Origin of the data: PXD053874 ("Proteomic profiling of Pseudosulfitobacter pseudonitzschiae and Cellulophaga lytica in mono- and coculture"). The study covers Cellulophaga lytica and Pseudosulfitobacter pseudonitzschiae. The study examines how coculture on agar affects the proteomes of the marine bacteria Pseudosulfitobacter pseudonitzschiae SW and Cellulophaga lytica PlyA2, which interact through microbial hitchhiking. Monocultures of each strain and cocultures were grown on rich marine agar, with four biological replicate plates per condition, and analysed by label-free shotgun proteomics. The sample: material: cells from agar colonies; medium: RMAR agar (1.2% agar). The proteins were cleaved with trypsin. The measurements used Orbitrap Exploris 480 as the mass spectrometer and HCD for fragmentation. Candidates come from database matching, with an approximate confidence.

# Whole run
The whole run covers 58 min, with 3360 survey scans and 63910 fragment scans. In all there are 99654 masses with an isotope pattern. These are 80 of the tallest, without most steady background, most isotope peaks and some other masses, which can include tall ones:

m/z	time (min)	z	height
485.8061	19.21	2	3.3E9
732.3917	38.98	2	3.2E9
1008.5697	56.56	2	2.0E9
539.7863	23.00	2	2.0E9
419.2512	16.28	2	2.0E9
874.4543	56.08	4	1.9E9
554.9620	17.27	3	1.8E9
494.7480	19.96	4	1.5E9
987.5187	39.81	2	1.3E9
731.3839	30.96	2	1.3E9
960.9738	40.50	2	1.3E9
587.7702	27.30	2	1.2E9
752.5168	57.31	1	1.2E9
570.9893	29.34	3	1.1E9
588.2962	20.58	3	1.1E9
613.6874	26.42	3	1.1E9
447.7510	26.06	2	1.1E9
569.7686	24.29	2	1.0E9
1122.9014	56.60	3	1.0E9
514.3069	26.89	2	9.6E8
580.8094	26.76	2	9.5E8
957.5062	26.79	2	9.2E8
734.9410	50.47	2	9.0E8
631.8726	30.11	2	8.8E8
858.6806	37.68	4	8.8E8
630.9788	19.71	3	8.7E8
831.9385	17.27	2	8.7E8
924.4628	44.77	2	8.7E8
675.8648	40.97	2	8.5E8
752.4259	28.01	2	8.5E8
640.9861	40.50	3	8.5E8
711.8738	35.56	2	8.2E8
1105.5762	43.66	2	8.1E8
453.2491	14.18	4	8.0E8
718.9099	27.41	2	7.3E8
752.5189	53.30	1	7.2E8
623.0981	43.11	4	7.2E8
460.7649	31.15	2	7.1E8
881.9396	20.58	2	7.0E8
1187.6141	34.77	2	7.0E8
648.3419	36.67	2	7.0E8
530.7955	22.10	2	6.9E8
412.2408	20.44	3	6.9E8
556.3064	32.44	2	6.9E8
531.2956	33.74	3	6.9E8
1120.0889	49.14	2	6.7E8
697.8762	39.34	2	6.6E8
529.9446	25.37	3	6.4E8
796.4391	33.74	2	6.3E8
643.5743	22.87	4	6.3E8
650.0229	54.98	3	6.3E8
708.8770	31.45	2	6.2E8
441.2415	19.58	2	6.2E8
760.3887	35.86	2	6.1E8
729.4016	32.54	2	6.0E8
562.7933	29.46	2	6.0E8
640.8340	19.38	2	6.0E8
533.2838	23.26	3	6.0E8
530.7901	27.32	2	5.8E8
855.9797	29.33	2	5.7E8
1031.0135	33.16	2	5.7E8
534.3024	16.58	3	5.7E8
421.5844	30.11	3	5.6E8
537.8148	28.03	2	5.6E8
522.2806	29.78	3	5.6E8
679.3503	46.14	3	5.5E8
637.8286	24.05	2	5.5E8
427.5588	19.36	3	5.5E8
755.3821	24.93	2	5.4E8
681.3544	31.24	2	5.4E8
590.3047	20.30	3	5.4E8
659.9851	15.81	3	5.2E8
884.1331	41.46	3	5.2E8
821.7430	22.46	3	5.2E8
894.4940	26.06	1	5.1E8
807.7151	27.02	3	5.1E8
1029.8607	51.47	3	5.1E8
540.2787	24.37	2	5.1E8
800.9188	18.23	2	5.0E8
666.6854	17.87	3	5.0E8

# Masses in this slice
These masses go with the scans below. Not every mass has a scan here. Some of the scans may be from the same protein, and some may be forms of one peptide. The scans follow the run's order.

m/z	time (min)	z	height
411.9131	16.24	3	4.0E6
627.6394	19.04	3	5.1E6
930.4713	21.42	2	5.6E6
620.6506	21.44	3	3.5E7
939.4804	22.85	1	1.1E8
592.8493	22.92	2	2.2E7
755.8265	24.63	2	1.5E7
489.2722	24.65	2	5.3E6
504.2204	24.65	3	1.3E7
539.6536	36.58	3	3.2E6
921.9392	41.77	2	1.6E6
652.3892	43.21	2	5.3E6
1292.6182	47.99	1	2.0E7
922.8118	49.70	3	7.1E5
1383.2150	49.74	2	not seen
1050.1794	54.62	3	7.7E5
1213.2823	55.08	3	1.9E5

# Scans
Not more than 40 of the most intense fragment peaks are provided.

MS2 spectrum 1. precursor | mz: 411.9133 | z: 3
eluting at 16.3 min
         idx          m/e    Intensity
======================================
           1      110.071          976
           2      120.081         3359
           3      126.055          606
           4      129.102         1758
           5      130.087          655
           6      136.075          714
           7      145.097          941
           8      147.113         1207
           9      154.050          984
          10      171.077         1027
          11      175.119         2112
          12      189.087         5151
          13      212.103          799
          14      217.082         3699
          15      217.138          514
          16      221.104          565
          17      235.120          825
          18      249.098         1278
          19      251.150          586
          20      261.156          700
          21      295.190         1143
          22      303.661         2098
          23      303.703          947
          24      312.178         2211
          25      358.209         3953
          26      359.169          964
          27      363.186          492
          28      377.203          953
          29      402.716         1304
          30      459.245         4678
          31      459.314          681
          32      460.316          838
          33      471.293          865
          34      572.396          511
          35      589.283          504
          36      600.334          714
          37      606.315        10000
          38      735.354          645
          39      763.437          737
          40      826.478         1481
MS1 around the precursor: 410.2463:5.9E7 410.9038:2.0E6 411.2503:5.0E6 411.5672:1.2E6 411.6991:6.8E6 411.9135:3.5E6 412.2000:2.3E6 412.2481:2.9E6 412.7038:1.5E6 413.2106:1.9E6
Interpreted peaks:
ion	m/z
y1+	147.113
y2+	261.156
y3+	358.209
y4+	471.293
y5+	600.334
b2++	129.102
b6+	763.437
y1-NH3+	130.087
immonium Y	136.075
ID: KKYTIEIPNK (0.99)
Source protein: Lytic transglycosylase catalytic (Celly_0168, F0RGH8)

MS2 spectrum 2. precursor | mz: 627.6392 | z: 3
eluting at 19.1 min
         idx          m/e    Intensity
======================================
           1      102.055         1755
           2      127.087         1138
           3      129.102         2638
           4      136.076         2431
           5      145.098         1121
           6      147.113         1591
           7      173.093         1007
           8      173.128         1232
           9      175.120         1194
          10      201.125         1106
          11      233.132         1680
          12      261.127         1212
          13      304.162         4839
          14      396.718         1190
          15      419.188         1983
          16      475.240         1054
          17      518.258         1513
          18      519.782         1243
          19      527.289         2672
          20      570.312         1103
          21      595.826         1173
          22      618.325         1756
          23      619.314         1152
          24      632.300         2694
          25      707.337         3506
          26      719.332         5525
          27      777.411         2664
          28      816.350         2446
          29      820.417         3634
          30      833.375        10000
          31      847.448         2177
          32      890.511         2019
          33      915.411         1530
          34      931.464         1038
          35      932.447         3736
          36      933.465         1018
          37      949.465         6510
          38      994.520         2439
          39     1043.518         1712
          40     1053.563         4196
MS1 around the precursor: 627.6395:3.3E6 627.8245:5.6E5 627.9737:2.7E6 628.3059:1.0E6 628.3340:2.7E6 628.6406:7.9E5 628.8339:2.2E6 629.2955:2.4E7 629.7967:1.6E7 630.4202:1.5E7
Interpreted peaks:
ion	m/z
y1+	175.120
y2+	304.162
y3+	419.188
y4+	518.258
y5+	632.300
y6+	719.332
y7+	833.375
y8+	932.447
b2+	173.093
b7+	707.337
b8+	820.417
b9+	949.465
b9++	475.240
y7-NH3+	816.350
y8-NH3+	915.411
a2+	145.098
immonium E	102.055
immonium Y	136.076
ID: ATGKEYGLEVNSNVDER (0.99)
Source protein: Lytic transglycosylase catalytic (Celly_0168, F0RGH8)

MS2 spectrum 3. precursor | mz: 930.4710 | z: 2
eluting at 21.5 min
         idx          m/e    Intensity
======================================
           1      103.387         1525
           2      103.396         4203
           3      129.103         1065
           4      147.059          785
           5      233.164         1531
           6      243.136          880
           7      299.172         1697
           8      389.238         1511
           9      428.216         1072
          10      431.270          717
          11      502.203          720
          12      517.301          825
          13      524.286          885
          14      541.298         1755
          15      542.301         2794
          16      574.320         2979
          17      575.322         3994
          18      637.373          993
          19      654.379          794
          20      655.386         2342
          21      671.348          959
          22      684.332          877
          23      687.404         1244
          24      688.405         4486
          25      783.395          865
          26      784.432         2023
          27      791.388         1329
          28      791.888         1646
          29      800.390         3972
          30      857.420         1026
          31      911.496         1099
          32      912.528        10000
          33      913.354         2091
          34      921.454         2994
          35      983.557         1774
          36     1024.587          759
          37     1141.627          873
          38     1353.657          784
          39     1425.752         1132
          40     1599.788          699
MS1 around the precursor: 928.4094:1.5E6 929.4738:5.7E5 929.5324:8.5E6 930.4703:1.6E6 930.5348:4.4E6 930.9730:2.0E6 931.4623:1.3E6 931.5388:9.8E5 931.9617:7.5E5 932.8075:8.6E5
Interpreted peaks:
ion	m/z
y4+	517.301
y7+	911.496
y8+	1024.587
y12+	1425.752
y13+	1599.788
y13++	800.390
b14++	857.420
y1-H2O+	129.103
y13-H2O++	791.388
y13-NH3++	791.888
a2+	233.164
precursor-H2O++	921.454
ID: FIC[+71.0371]GTQDIHKELEQK (0.90)
Source protein: 2-amino-3-ketobutyrate coenzyme A ligase (kbl, F0RGP3)

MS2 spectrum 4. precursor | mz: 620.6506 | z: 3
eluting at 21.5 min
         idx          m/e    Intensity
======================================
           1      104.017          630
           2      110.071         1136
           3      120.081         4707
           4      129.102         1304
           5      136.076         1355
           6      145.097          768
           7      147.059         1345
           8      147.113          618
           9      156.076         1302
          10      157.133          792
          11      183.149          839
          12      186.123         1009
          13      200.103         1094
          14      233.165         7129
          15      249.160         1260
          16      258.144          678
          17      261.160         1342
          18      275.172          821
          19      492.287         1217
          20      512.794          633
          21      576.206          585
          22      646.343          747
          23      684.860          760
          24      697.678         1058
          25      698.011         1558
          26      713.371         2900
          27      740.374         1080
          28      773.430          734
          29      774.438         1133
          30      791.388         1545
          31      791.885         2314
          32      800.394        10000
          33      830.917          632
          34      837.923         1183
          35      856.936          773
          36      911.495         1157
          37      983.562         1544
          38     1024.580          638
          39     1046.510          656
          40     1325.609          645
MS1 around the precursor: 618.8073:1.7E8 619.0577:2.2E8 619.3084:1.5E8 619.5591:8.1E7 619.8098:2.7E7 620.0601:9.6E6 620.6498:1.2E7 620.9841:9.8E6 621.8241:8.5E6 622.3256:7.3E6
Same neutral mass as scan 3, in a different charge state and at about the same time. Shared peaks include that scan's y7+, y8+ and y13++.
Interpreted peaks:
ion	m/z
y1+	147.113
y2+	275.172
y5+	646.343
y6+	774.438
y7+	911.495
y8+	1024.580
y8++	512.794
y11++	684.860
y12++	713.371
y13++	800.394
y14++	856.936
b2+	261.160
y1-H2O+	129.102
y2-NH3+	258.144
y13-H2O++	791.388
y13-NH3++	791.885
a2+	233.165
immonium H	110.071
immonium F	120.081
ID: FIC[+71.0371]GTQDIHKELEQK (0.90)
Source protein: 2-amino-3-ketobutyrate coenzyme A ligase (kbl, F0RGP3)

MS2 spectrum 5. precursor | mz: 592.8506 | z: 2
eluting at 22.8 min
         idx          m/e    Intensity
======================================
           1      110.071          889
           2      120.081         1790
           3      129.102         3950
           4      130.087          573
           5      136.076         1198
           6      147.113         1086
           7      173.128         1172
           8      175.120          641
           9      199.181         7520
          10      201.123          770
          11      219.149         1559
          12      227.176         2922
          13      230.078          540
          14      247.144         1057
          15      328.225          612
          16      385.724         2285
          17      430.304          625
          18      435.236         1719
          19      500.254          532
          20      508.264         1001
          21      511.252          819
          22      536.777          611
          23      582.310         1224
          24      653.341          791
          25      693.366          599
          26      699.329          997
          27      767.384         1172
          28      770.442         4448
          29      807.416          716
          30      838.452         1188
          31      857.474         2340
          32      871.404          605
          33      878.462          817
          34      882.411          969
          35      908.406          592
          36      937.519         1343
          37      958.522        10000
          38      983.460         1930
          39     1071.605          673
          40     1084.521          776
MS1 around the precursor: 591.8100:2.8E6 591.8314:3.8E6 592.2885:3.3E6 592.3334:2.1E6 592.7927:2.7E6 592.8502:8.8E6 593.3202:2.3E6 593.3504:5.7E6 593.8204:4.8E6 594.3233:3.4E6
Interpreted peaks:
ion	m/z
y1+	147.113
y4+	430.304
y7+	770.442
y7++	385.724
y8+	857.474
y9+	958.522
y10+	1071.605
b2+	227.176
b3+	328.225
y1-H2O+	129.102
y1-NH3+	130.087
a2+	199.181
int. PQDAV	511.252
ID: IITSPQDAVIK (0.99)
Source protein: 2-amino-3-ketobutyrate coenzyme A ligase (kbl, F0RGP3)

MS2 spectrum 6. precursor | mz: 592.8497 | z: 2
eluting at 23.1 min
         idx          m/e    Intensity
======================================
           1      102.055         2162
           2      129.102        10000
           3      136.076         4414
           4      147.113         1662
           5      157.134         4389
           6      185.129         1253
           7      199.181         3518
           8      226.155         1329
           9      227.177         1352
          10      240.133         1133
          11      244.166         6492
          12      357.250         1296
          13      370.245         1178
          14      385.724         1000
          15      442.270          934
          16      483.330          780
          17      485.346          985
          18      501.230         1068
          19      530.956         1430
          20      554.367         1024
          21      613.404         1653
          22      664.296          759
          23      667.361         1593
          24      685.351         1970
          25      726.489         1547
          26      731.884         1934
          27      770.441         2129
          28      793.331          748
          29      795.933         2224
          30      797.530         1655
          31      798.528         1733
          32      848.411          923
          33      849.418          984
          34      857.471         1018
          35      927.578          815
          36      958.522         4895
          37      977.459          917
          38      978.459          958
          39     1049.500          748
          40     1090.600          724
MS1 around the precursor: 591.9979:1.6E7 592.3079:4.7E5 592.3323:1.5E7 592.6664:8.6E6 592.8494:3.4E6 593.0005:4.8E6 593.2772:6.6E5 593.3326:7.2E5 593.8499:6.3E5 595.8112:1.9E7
Same precursor as scan 5 and at about the same time. Shared peaks include that scan's b2+, y1+, y7+, y7++, y8+ and y9+.
Interpreted peaks:
ion	m/z
y1+	147.113
y7+	770.441
y7++	385.724
y8+	857.471
y9+	958.522
b2+	227.177
y1-H2O+	129.102
a2+	199.181
ID: IITSPQDAVIK (0.90)
Source protein: 2-amino-3-ketobutyrate coenzyme A ligase (kbl, F0RGP3)
Further peaks fit a co-eluting peptide: ALKEAGDYEALQKLPK, charge 3, m/z 592.00; its peaks: b2+ 185.129, y2+ 244.166, y3+ 357.250, y4+ 485.346, y5+ 613.404, b7+ 685.351, y6+ 726.489, y7+ 797.530, b8+ 848.411, b9+ 977.459

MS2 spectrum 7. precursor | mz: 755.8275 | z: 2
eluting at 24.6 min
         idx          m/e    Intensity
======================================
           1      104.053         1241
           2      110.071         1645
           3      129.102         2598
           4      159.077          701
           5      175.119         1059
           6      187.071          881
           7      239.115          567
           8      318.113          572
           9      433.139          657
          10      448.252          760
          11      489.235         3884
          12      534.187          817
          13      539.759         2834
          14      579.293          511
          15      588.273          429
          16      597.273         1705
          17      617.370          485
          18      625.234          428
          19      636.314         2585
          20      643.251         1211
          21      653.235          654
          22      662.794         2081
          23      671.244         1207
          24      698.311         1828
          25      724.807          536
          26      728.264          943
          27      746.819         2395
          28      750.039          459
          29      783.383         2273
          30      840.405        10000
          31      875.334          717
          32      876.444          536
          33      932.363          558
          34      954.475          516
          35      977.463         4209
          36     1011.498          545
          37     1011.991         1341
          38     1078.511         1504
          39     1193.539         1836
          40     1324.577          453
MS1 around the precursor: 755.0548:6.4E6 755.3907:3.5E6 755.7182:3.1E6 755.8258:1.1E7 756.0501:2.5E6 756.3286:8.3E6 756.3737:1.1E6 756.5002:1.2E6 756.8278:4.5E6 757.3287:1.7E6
Interpreted peaks:
ion	m/z
y1+	175.119
y4+	448.252
y5+	579.293
y6+	636.314
y7+	783.383
y8+	840.405
y9+	977.463
y9++	489.235
y10+	1078.511
y10++	539.759
y11+	1193.539
y11++	597.273
y12+	1324.577
y12++	662.794
y13++	698.311
b2+	187.071
b3+	318.113
b4+	433.139
b5+	534.187
b6+	671.244
b7+	728.264
b8+	875.334
b9+	932.363
y11-H2O++	588.273
b6-H2O+	653.235
a2+	159.077
a6+	643.251
precursor-H2O++	746.819
int. TH	239.115
immonium M	104.053
immonium H	110.071
ID: DAMDTHGFGMSSVR (0.99)
Source protein: 2-amino-3-ketobutyrate coenzyme A ligase (kbl, F0RGP3)

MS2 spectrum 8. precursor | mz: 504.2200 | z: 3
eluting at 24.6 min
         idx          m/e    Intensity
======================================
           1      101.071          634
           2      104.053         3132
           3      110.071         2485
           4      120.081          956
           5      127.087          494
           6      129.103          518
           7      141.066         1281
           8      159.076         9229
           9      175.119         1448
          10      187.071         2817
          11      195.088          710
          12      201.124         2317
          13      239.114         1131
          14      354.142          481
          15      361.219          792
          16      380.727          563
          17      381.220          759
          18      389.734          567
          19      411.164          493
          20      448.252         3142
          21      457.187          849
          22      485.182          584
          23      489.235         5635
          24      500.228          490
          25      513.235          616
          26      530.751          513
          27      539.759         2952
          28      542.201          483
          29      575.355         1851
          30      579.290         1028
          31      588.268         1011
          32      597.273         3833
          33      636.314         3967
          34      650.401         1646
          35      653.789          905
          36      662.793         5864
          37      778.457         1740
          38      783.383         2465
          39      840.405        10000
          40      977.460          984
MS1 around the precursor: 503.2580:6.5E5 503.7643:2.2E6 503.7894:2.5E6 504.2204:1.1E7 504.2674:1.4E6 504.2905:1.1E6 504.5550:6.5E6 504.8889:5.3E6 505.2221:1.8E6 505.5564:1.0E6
The same neutral mass as scan 7, in a different charge state and at about the same time. Shared peaks include scan 7's y6+, y7+, y8+, y9+, y9++, y10++, y11++ and y12++.
Interpreted peaks:
ion	m/z
y1+	175.119
y3+	361.219
y4+	448.252
y5+	579.290
y6+	636.314
y7+	783.383
y8+	840.405
y9+	977.460
y9++	489.235
y10++	539.759
y11++	597.273
y12++	662.793
b2+	187.071
y10-H2O++	530.751
y11-H2O++	588.268
y12-H2O++	653.789
a2+	159.076
int. HG	195.088
int. TH	239.114
int. DTH	354.142
int. DTHG	411.164
int. MDTH	485.182
immonium M	104.053
immonium H	110.071
immonium F	120.081
ID: DAMDTHGFGMSSVR (0.99)
Source protein: 2-amino-3-ketobutyrate coenzyme A ligase (kbl, F0RGP3)

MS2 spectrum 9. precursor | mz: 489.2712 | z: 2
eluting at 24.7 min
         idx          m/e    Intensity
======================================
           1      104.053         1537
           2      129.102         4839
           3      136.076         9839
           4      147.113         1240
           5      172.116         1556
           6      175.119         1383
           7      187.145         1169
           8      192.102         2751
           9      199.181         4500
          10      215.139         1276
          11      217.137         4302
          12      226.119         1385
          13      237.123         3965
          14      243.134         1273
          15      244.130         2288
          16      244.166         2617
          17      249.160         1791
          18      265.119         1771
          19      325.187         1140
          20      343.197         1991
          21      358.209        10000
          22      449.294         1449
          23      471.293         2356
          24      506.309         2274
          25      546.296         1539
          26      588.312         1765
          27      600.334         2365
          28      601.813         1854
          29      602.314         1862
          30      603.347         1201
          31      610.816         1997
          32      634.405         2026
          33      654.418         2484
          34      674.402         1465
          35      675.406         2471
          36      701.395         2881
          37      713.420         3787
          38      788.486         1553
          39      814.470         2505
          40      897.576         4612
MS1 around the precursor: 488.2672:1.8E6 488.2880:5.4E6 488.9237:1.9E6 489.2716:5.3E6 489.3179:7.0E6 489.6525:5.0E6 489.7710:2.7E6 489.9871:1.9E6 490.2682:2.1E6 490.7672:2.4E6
Compared with scan 1, this peptide measures about 256.19 Da lighter. Shared peaks include that scan's y1+, y3+, y4+ and y5+.
Interpreted peaks:
ion	m/z
y1+	147.113
y3+	358.209
y4+	471.293
y5+	600.334
y6+	713.420
y7+	814.470
b2+	265.119
y1-H2O+	129.102
y2-NH3+	244.130
b5-H2O+	602.314
a2+	237.123
int. IPN	325.187
immonium Y	136.076
ID: YTIEIPNK (0.99)
Source protein: Lytic transglycosylase catalytic (Celly_0168, F0RGH8)

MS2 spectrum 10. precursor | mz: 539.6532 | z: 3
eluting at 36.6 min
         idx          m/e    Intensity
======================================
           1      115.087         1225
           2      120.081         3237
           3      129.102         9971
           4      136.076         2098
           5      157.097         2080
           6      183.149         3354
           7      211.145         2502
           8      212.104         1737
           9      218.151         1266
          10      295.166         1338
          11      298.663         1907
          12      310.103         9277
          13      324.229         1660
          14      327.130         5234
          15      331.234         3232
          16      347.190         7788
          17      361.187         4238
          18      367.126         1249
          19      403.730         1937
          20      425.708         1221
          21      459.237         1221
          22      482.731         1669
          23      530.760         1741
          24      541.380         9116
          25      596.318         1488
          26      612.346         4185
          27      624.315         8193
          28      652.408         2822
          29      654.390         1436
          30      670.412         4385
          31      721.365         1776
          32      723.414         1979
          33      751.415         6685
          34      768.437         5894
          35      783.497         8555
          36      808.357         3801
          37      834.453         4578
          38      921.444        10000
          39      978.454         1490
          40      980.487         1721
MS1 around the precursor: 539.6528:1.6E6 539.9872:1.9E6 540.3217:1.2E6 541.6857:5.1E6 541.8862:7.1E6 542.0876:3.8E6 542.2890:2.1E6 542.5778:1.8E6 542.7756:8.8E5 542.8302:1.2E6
Interpreted peaks:
ion	m/z
y2+	218.151
y3+	331.234
y6+	670.412
y7+	783.497
b5+	624.315
b6+	721.365
b6++	361.187
b7+	834.453
y1-H2O+	129.102
y6-H2O+	652.408
b4-H2O+	459.237
a5+	596.318
int. PII	324.229
immonium F	120.081
immonium Y	136.076
ID: ANKYFPIIEPILAK (0.99)
Source protein: Lytic transglycosylase catalytic (Celly_0168, F0RGH8)

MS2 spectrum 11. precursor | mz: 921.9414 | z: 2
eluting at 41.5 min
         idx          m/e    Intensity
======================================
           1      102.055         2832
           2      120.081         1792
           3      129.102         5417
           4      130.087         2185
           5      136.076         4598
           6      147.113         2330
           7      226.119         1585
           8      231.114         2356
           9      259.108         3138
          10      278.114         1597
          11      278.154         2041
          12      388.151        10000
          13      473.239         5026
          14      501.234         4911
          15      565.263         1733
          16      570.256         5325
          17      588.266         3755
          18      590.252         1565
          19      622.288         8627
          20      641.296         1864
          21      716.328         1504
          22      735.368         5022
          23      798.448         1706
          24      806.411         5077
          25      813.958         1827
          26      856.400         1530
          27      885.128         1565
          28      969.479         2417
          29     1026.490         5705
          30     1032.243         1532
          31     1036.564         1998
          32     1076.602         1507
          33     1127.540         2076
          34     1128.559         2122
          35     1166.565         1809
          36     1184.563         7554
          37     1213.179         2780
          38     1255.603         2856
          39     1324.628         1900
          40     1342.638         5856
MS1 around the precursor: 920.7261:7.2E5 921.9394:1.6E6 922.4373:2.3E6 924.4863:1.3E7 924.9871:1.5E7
Interpreted peaks: nothing assigned
ID: unknown

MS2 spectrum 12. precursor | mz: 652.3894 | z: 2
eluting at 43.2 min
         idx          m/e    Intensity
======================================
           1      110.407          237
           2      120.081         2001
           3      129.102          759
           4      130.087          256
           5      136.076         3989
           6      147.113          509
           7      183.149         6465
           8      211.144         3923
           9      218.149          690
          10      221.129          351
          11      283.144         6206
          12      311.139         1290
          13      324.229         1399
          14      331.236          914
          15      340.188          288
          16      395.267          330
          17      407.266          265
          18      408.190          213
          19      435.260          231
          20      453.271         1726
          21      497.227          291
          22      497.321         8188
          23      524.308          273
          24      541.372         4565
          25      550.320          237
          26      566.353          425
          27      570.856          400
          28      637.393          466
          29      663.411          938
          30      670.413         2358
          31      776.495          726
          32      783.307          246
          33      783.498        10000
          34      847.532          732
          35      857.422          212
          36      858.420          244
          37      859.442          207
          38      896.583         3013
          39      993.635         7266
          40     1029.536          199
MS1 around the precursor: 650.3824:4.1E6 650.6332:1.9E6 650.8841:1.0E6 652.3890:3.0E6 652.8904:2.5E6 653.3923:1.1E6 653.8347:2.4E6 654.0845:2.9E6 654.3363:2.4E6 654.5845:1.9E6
Compared with scan 10, this peptide measures about 313.17 Da lighter. The peaks in common include scan 10's y2+, y3+, y6+ and y7+. Moved by the same mass: that scan's b5+ to 311.139 (b2+ here), b6+ to 408.190 (b3+ here).
Interpreted peaks:
ion	m/z
y1+	147.113
y2+	218.149
y3+	331.236
y5+	541.372
y6+	670.413
y7+	783.498
y8+	896.583
y9+	993.635
y9++	497.321
y10++	570.856
b2+	311.139
b3+	408.190
y1-H2O+	129.102
y1-NH3+	130.087
a2+	283.144
int. PI-CO	183.149
int. PI	211.144
int. PII	324.229
int. IEP	340.188
int. PILA	395.267
int. PIIE	453.271
int. PIIEP	550.320
int. PIIEPI	663.411
immonium F	120.081
immonium Y	136.076
ID: YFPIIEPILAK (0.99)
Source protein: Lytic transglycosylase catalytic (Celly_0168, F0RGH8)

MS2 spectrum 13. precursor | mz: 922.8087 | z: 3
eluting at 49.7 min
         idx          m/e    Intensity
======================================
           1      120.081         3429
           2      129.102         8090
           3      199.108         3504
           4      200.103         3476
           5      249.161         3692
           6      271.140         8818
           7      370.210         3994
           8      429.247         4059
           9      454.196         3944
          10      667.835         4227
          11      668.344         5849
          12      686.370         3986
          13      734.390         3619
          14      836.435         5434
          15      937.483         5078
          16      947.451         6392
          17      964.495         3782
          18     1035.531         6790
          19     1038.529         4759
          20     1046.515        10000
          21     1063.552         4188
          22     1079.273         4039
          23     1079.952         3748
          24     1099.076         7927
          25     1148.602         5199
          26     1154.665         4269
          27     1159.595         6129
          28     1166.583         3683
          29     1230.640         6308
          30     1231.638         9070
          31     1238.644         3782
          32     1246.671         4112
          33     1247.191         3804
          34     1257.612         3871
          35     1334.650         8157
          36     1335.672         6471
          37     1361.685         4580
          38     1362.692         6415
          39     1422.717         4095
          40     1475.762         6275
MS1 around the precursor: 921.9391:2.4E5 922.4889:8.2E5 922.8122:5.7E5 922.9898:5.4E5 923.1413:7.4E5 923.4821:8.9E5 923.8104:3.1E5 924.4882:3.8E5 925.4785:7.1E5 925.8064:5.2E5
Interpreted peaks:
ion	m/z
y7+	937.483
y8+	1038.529
y10+	1166.583
y12+	1334.650
y12++	667.835
b4-H2O+	429.247
a2+	249.161
immonium F	120.081
ID: YLAVAESGLQNVVSPAGATGFWQIMR via the M+1 peak (0.50); YLAVAESGLQN[Deamidated]VVSPAGATGFWQIMR (0.10)
Source protein: Lytic transglycosylase catalytic (Celly_0168, F0RGH8), if the peptide is right

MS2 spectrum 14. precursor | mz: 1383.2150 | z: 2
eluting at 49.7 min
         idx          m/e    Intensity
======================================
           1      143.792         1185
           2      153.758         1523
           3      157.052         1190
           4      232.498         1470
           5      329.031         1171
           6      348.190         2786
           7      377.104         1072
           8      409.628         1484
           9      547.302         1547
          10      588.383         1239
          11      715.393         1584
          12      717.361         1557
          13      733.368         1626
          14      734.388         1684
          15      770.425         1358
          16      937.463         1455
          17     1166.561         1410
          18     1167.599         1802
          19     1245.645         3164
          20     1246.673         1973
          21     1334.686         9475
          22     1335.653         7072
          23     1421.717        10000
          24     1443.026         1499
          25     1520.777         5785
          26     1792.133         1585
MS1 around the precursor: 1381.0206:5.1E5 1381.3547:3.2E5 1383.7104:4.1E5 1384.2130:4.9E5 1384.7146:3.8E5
Interpreted peaks:
ion	m/z
y4+	547.302
y5+	733.368
y7+	937.463
y10+	1166.561
y12+	1334.686
y13+	1421.717
y14+	1520.777
b3+	348.190
b12+	1245.645
ID: YLAVAESGLQNVVSPAGATGFWQIMR (0.90)
Source protein: Lytic transglycosylase catalytic (Celly_0168, F0RGH8)

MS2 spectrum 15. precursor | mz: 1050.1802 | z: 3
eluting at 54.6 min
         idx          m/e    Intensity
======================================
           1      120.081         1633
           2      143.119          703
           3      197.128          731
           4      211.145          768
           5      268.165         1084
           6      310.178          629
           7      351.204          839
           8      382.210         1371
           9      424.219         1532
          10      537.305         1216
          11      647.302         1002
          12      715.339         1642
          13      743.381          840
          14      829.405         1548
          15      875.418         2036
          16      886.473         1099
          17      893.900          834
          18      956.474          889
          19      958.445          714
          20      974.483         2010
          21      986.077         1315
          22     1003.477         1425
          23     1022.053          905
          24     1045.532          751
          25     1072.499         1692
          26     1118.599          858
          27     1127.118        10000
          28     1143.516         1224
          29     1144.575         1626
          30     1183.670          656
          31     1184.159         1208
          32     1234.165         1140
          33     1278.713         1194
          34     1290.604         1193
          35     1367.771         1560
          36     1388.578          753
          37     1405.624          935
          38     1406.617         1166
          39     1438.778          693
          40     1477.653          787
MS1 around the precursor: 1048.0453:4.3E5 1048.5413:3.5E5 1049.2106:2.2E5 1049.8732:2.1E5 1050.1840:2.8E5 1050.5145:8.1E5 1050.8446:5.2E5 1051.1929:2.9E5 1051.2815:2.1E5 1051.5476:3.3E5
Interpreted peaks:
ion	m/z
y2+	310.178
y3+	424.219
y4+	537.305
y6+	829.405
y7+	958.445
y8+	1072.499
y9+	1143.516
y10+	1290.604
y11+	1405.624
b3+	268.165
b10+	1045.532
b11+	1144.575
y11-NH3+	1388.578
a2+	143.119
int. PVAN	382.210
int. PSFTVD	647.302
immonium F	120.081
y11+ isotope	1406.617
ID: AVPSFTVDLDVPVANFADFANEYEINYK (0.90)
Source protein: Lytic transglycosylase catalytic (Celly_0168, F0RGH8)

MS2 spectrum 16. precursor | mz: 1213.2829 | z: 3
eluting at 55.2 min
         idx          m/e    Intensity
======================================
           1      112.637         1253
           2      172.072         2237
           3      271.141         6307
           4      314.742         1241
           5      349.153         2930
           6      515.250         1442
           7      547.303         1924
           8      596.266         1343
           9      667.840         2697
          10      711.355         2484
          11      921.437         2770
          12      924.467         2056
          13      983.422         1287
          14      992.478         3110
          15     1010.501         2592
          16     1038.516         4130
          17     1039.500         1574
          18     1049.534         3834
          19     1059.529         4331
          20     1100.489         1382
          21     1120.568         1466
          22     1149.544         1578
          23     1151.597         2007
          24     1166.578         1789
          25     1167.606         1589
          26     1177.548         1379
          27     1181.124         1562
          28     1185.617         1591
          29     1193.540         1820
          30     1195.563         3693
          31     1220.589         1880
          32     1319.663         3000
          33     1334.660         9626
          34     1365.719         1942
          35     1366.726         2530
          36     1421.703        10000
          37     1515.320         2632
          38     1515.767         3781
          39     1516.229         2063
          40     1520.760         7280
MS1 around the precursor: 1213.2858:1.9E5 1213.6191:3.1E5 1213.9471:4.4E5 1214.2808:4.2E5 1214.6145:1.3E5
Compared with scan 14, the neutral mass is about 872.41 Da heavier. Recurring here: scan 14's y4+, y10+, y12+, y13+ and y14+. Shifted by that mass: scan 14's b3+ to 1220.589 (b11+ here).
Interpreted peaks:
ion	m/z
y4+	547.303
y8+	1038.516
y10+	1166.578
y12+	1334.660
y12++	667.840
y13+	1421.703
y13++	711.355
y14+	1520.760
b2+	172.072
b3+	271.141
b10+	1149.544
b11+	1220.589
b12+	1319.663
b20++	1059.529
ID: NGVPDDFKYLAVAESGLQNVVSPAGATGFWQIMR (0.90)
Source protein: Lytic transglycosylase catalytic (Celly_0168, F0RGH8)

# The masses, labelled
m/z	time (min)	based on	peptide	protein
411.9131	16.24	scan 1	KKYTIEIPNK	Lytic transglycosylase catalytic (F0RGH8)
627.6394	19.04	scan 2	ATGKEYGLEVNSNVDER	Lytic transglycosylase catalytic (F0RGH8)
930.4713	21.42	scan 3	FIC[+71.0371]GTQDIHKELEQK	kbl
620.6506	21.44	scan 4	FIC[+71.0371]GTQDIHKELEQK	kbl
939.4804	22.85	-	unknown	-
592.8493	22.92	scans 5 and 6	IITSPQDAVIK	kbl
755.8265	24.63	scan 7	DAMDTHGFGMSSVR	kbl
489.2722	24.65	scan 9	YTIEIPNK	Lytic transglycosylase catalytic (F0RGH8)
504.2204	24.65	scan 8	DAMDTHGFGMSSVR	kbl
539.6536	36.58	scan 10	ANKYFPIIEPILAK	Lytic transglycosylase catalytic (F0RGH8)
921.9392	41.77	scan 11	unknown	-
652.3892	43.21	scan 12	YFPIIEPILAK	Lytic transglycosylase catalytic (F0RGH8)
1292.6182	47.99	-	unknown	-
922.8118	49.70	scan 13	YLAVAESGLQNVVSPAGATGFWQIMR via the M+1 peak (only a guess)	Lytic transglycosylase catalytic (F0RGH8), if the peptide is right
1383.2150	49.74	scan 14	YLAVAESGLQNVVSPAGATGFWQIMR	Lytic transglycosylase catalytic (F0RGH8)
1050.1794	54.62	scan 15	AVPSFTVDLDVPVANFADFANEYEINYK	Lytic transglycosylase catalytic (F0RGH8)
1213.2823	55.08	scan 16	NGVPDDFKYLAVAESGLQNVVSPAGATGFWQIMR	Lytic transglycosylase catalytic (F0RGH8)

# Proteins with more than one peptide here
- Scans 1, 2, 9, 10, 12, 14, 15 and 16: 8 peptides of Lytic transglycosylase catalytic (Celly_0168, F0RGH8). These scans cover residues 97-161, 252-279 and 299-308 of its 314 residues. Scan 13 may belong here too.
- Scans 3, 4, 5, 6, 7 and 8: 3 peptides of 2-amino-3-ketobutyrate coenzyme A ligase (kbl, F0RGP3). These scans cover residues 27-37 and 67-95 of its 397 residues.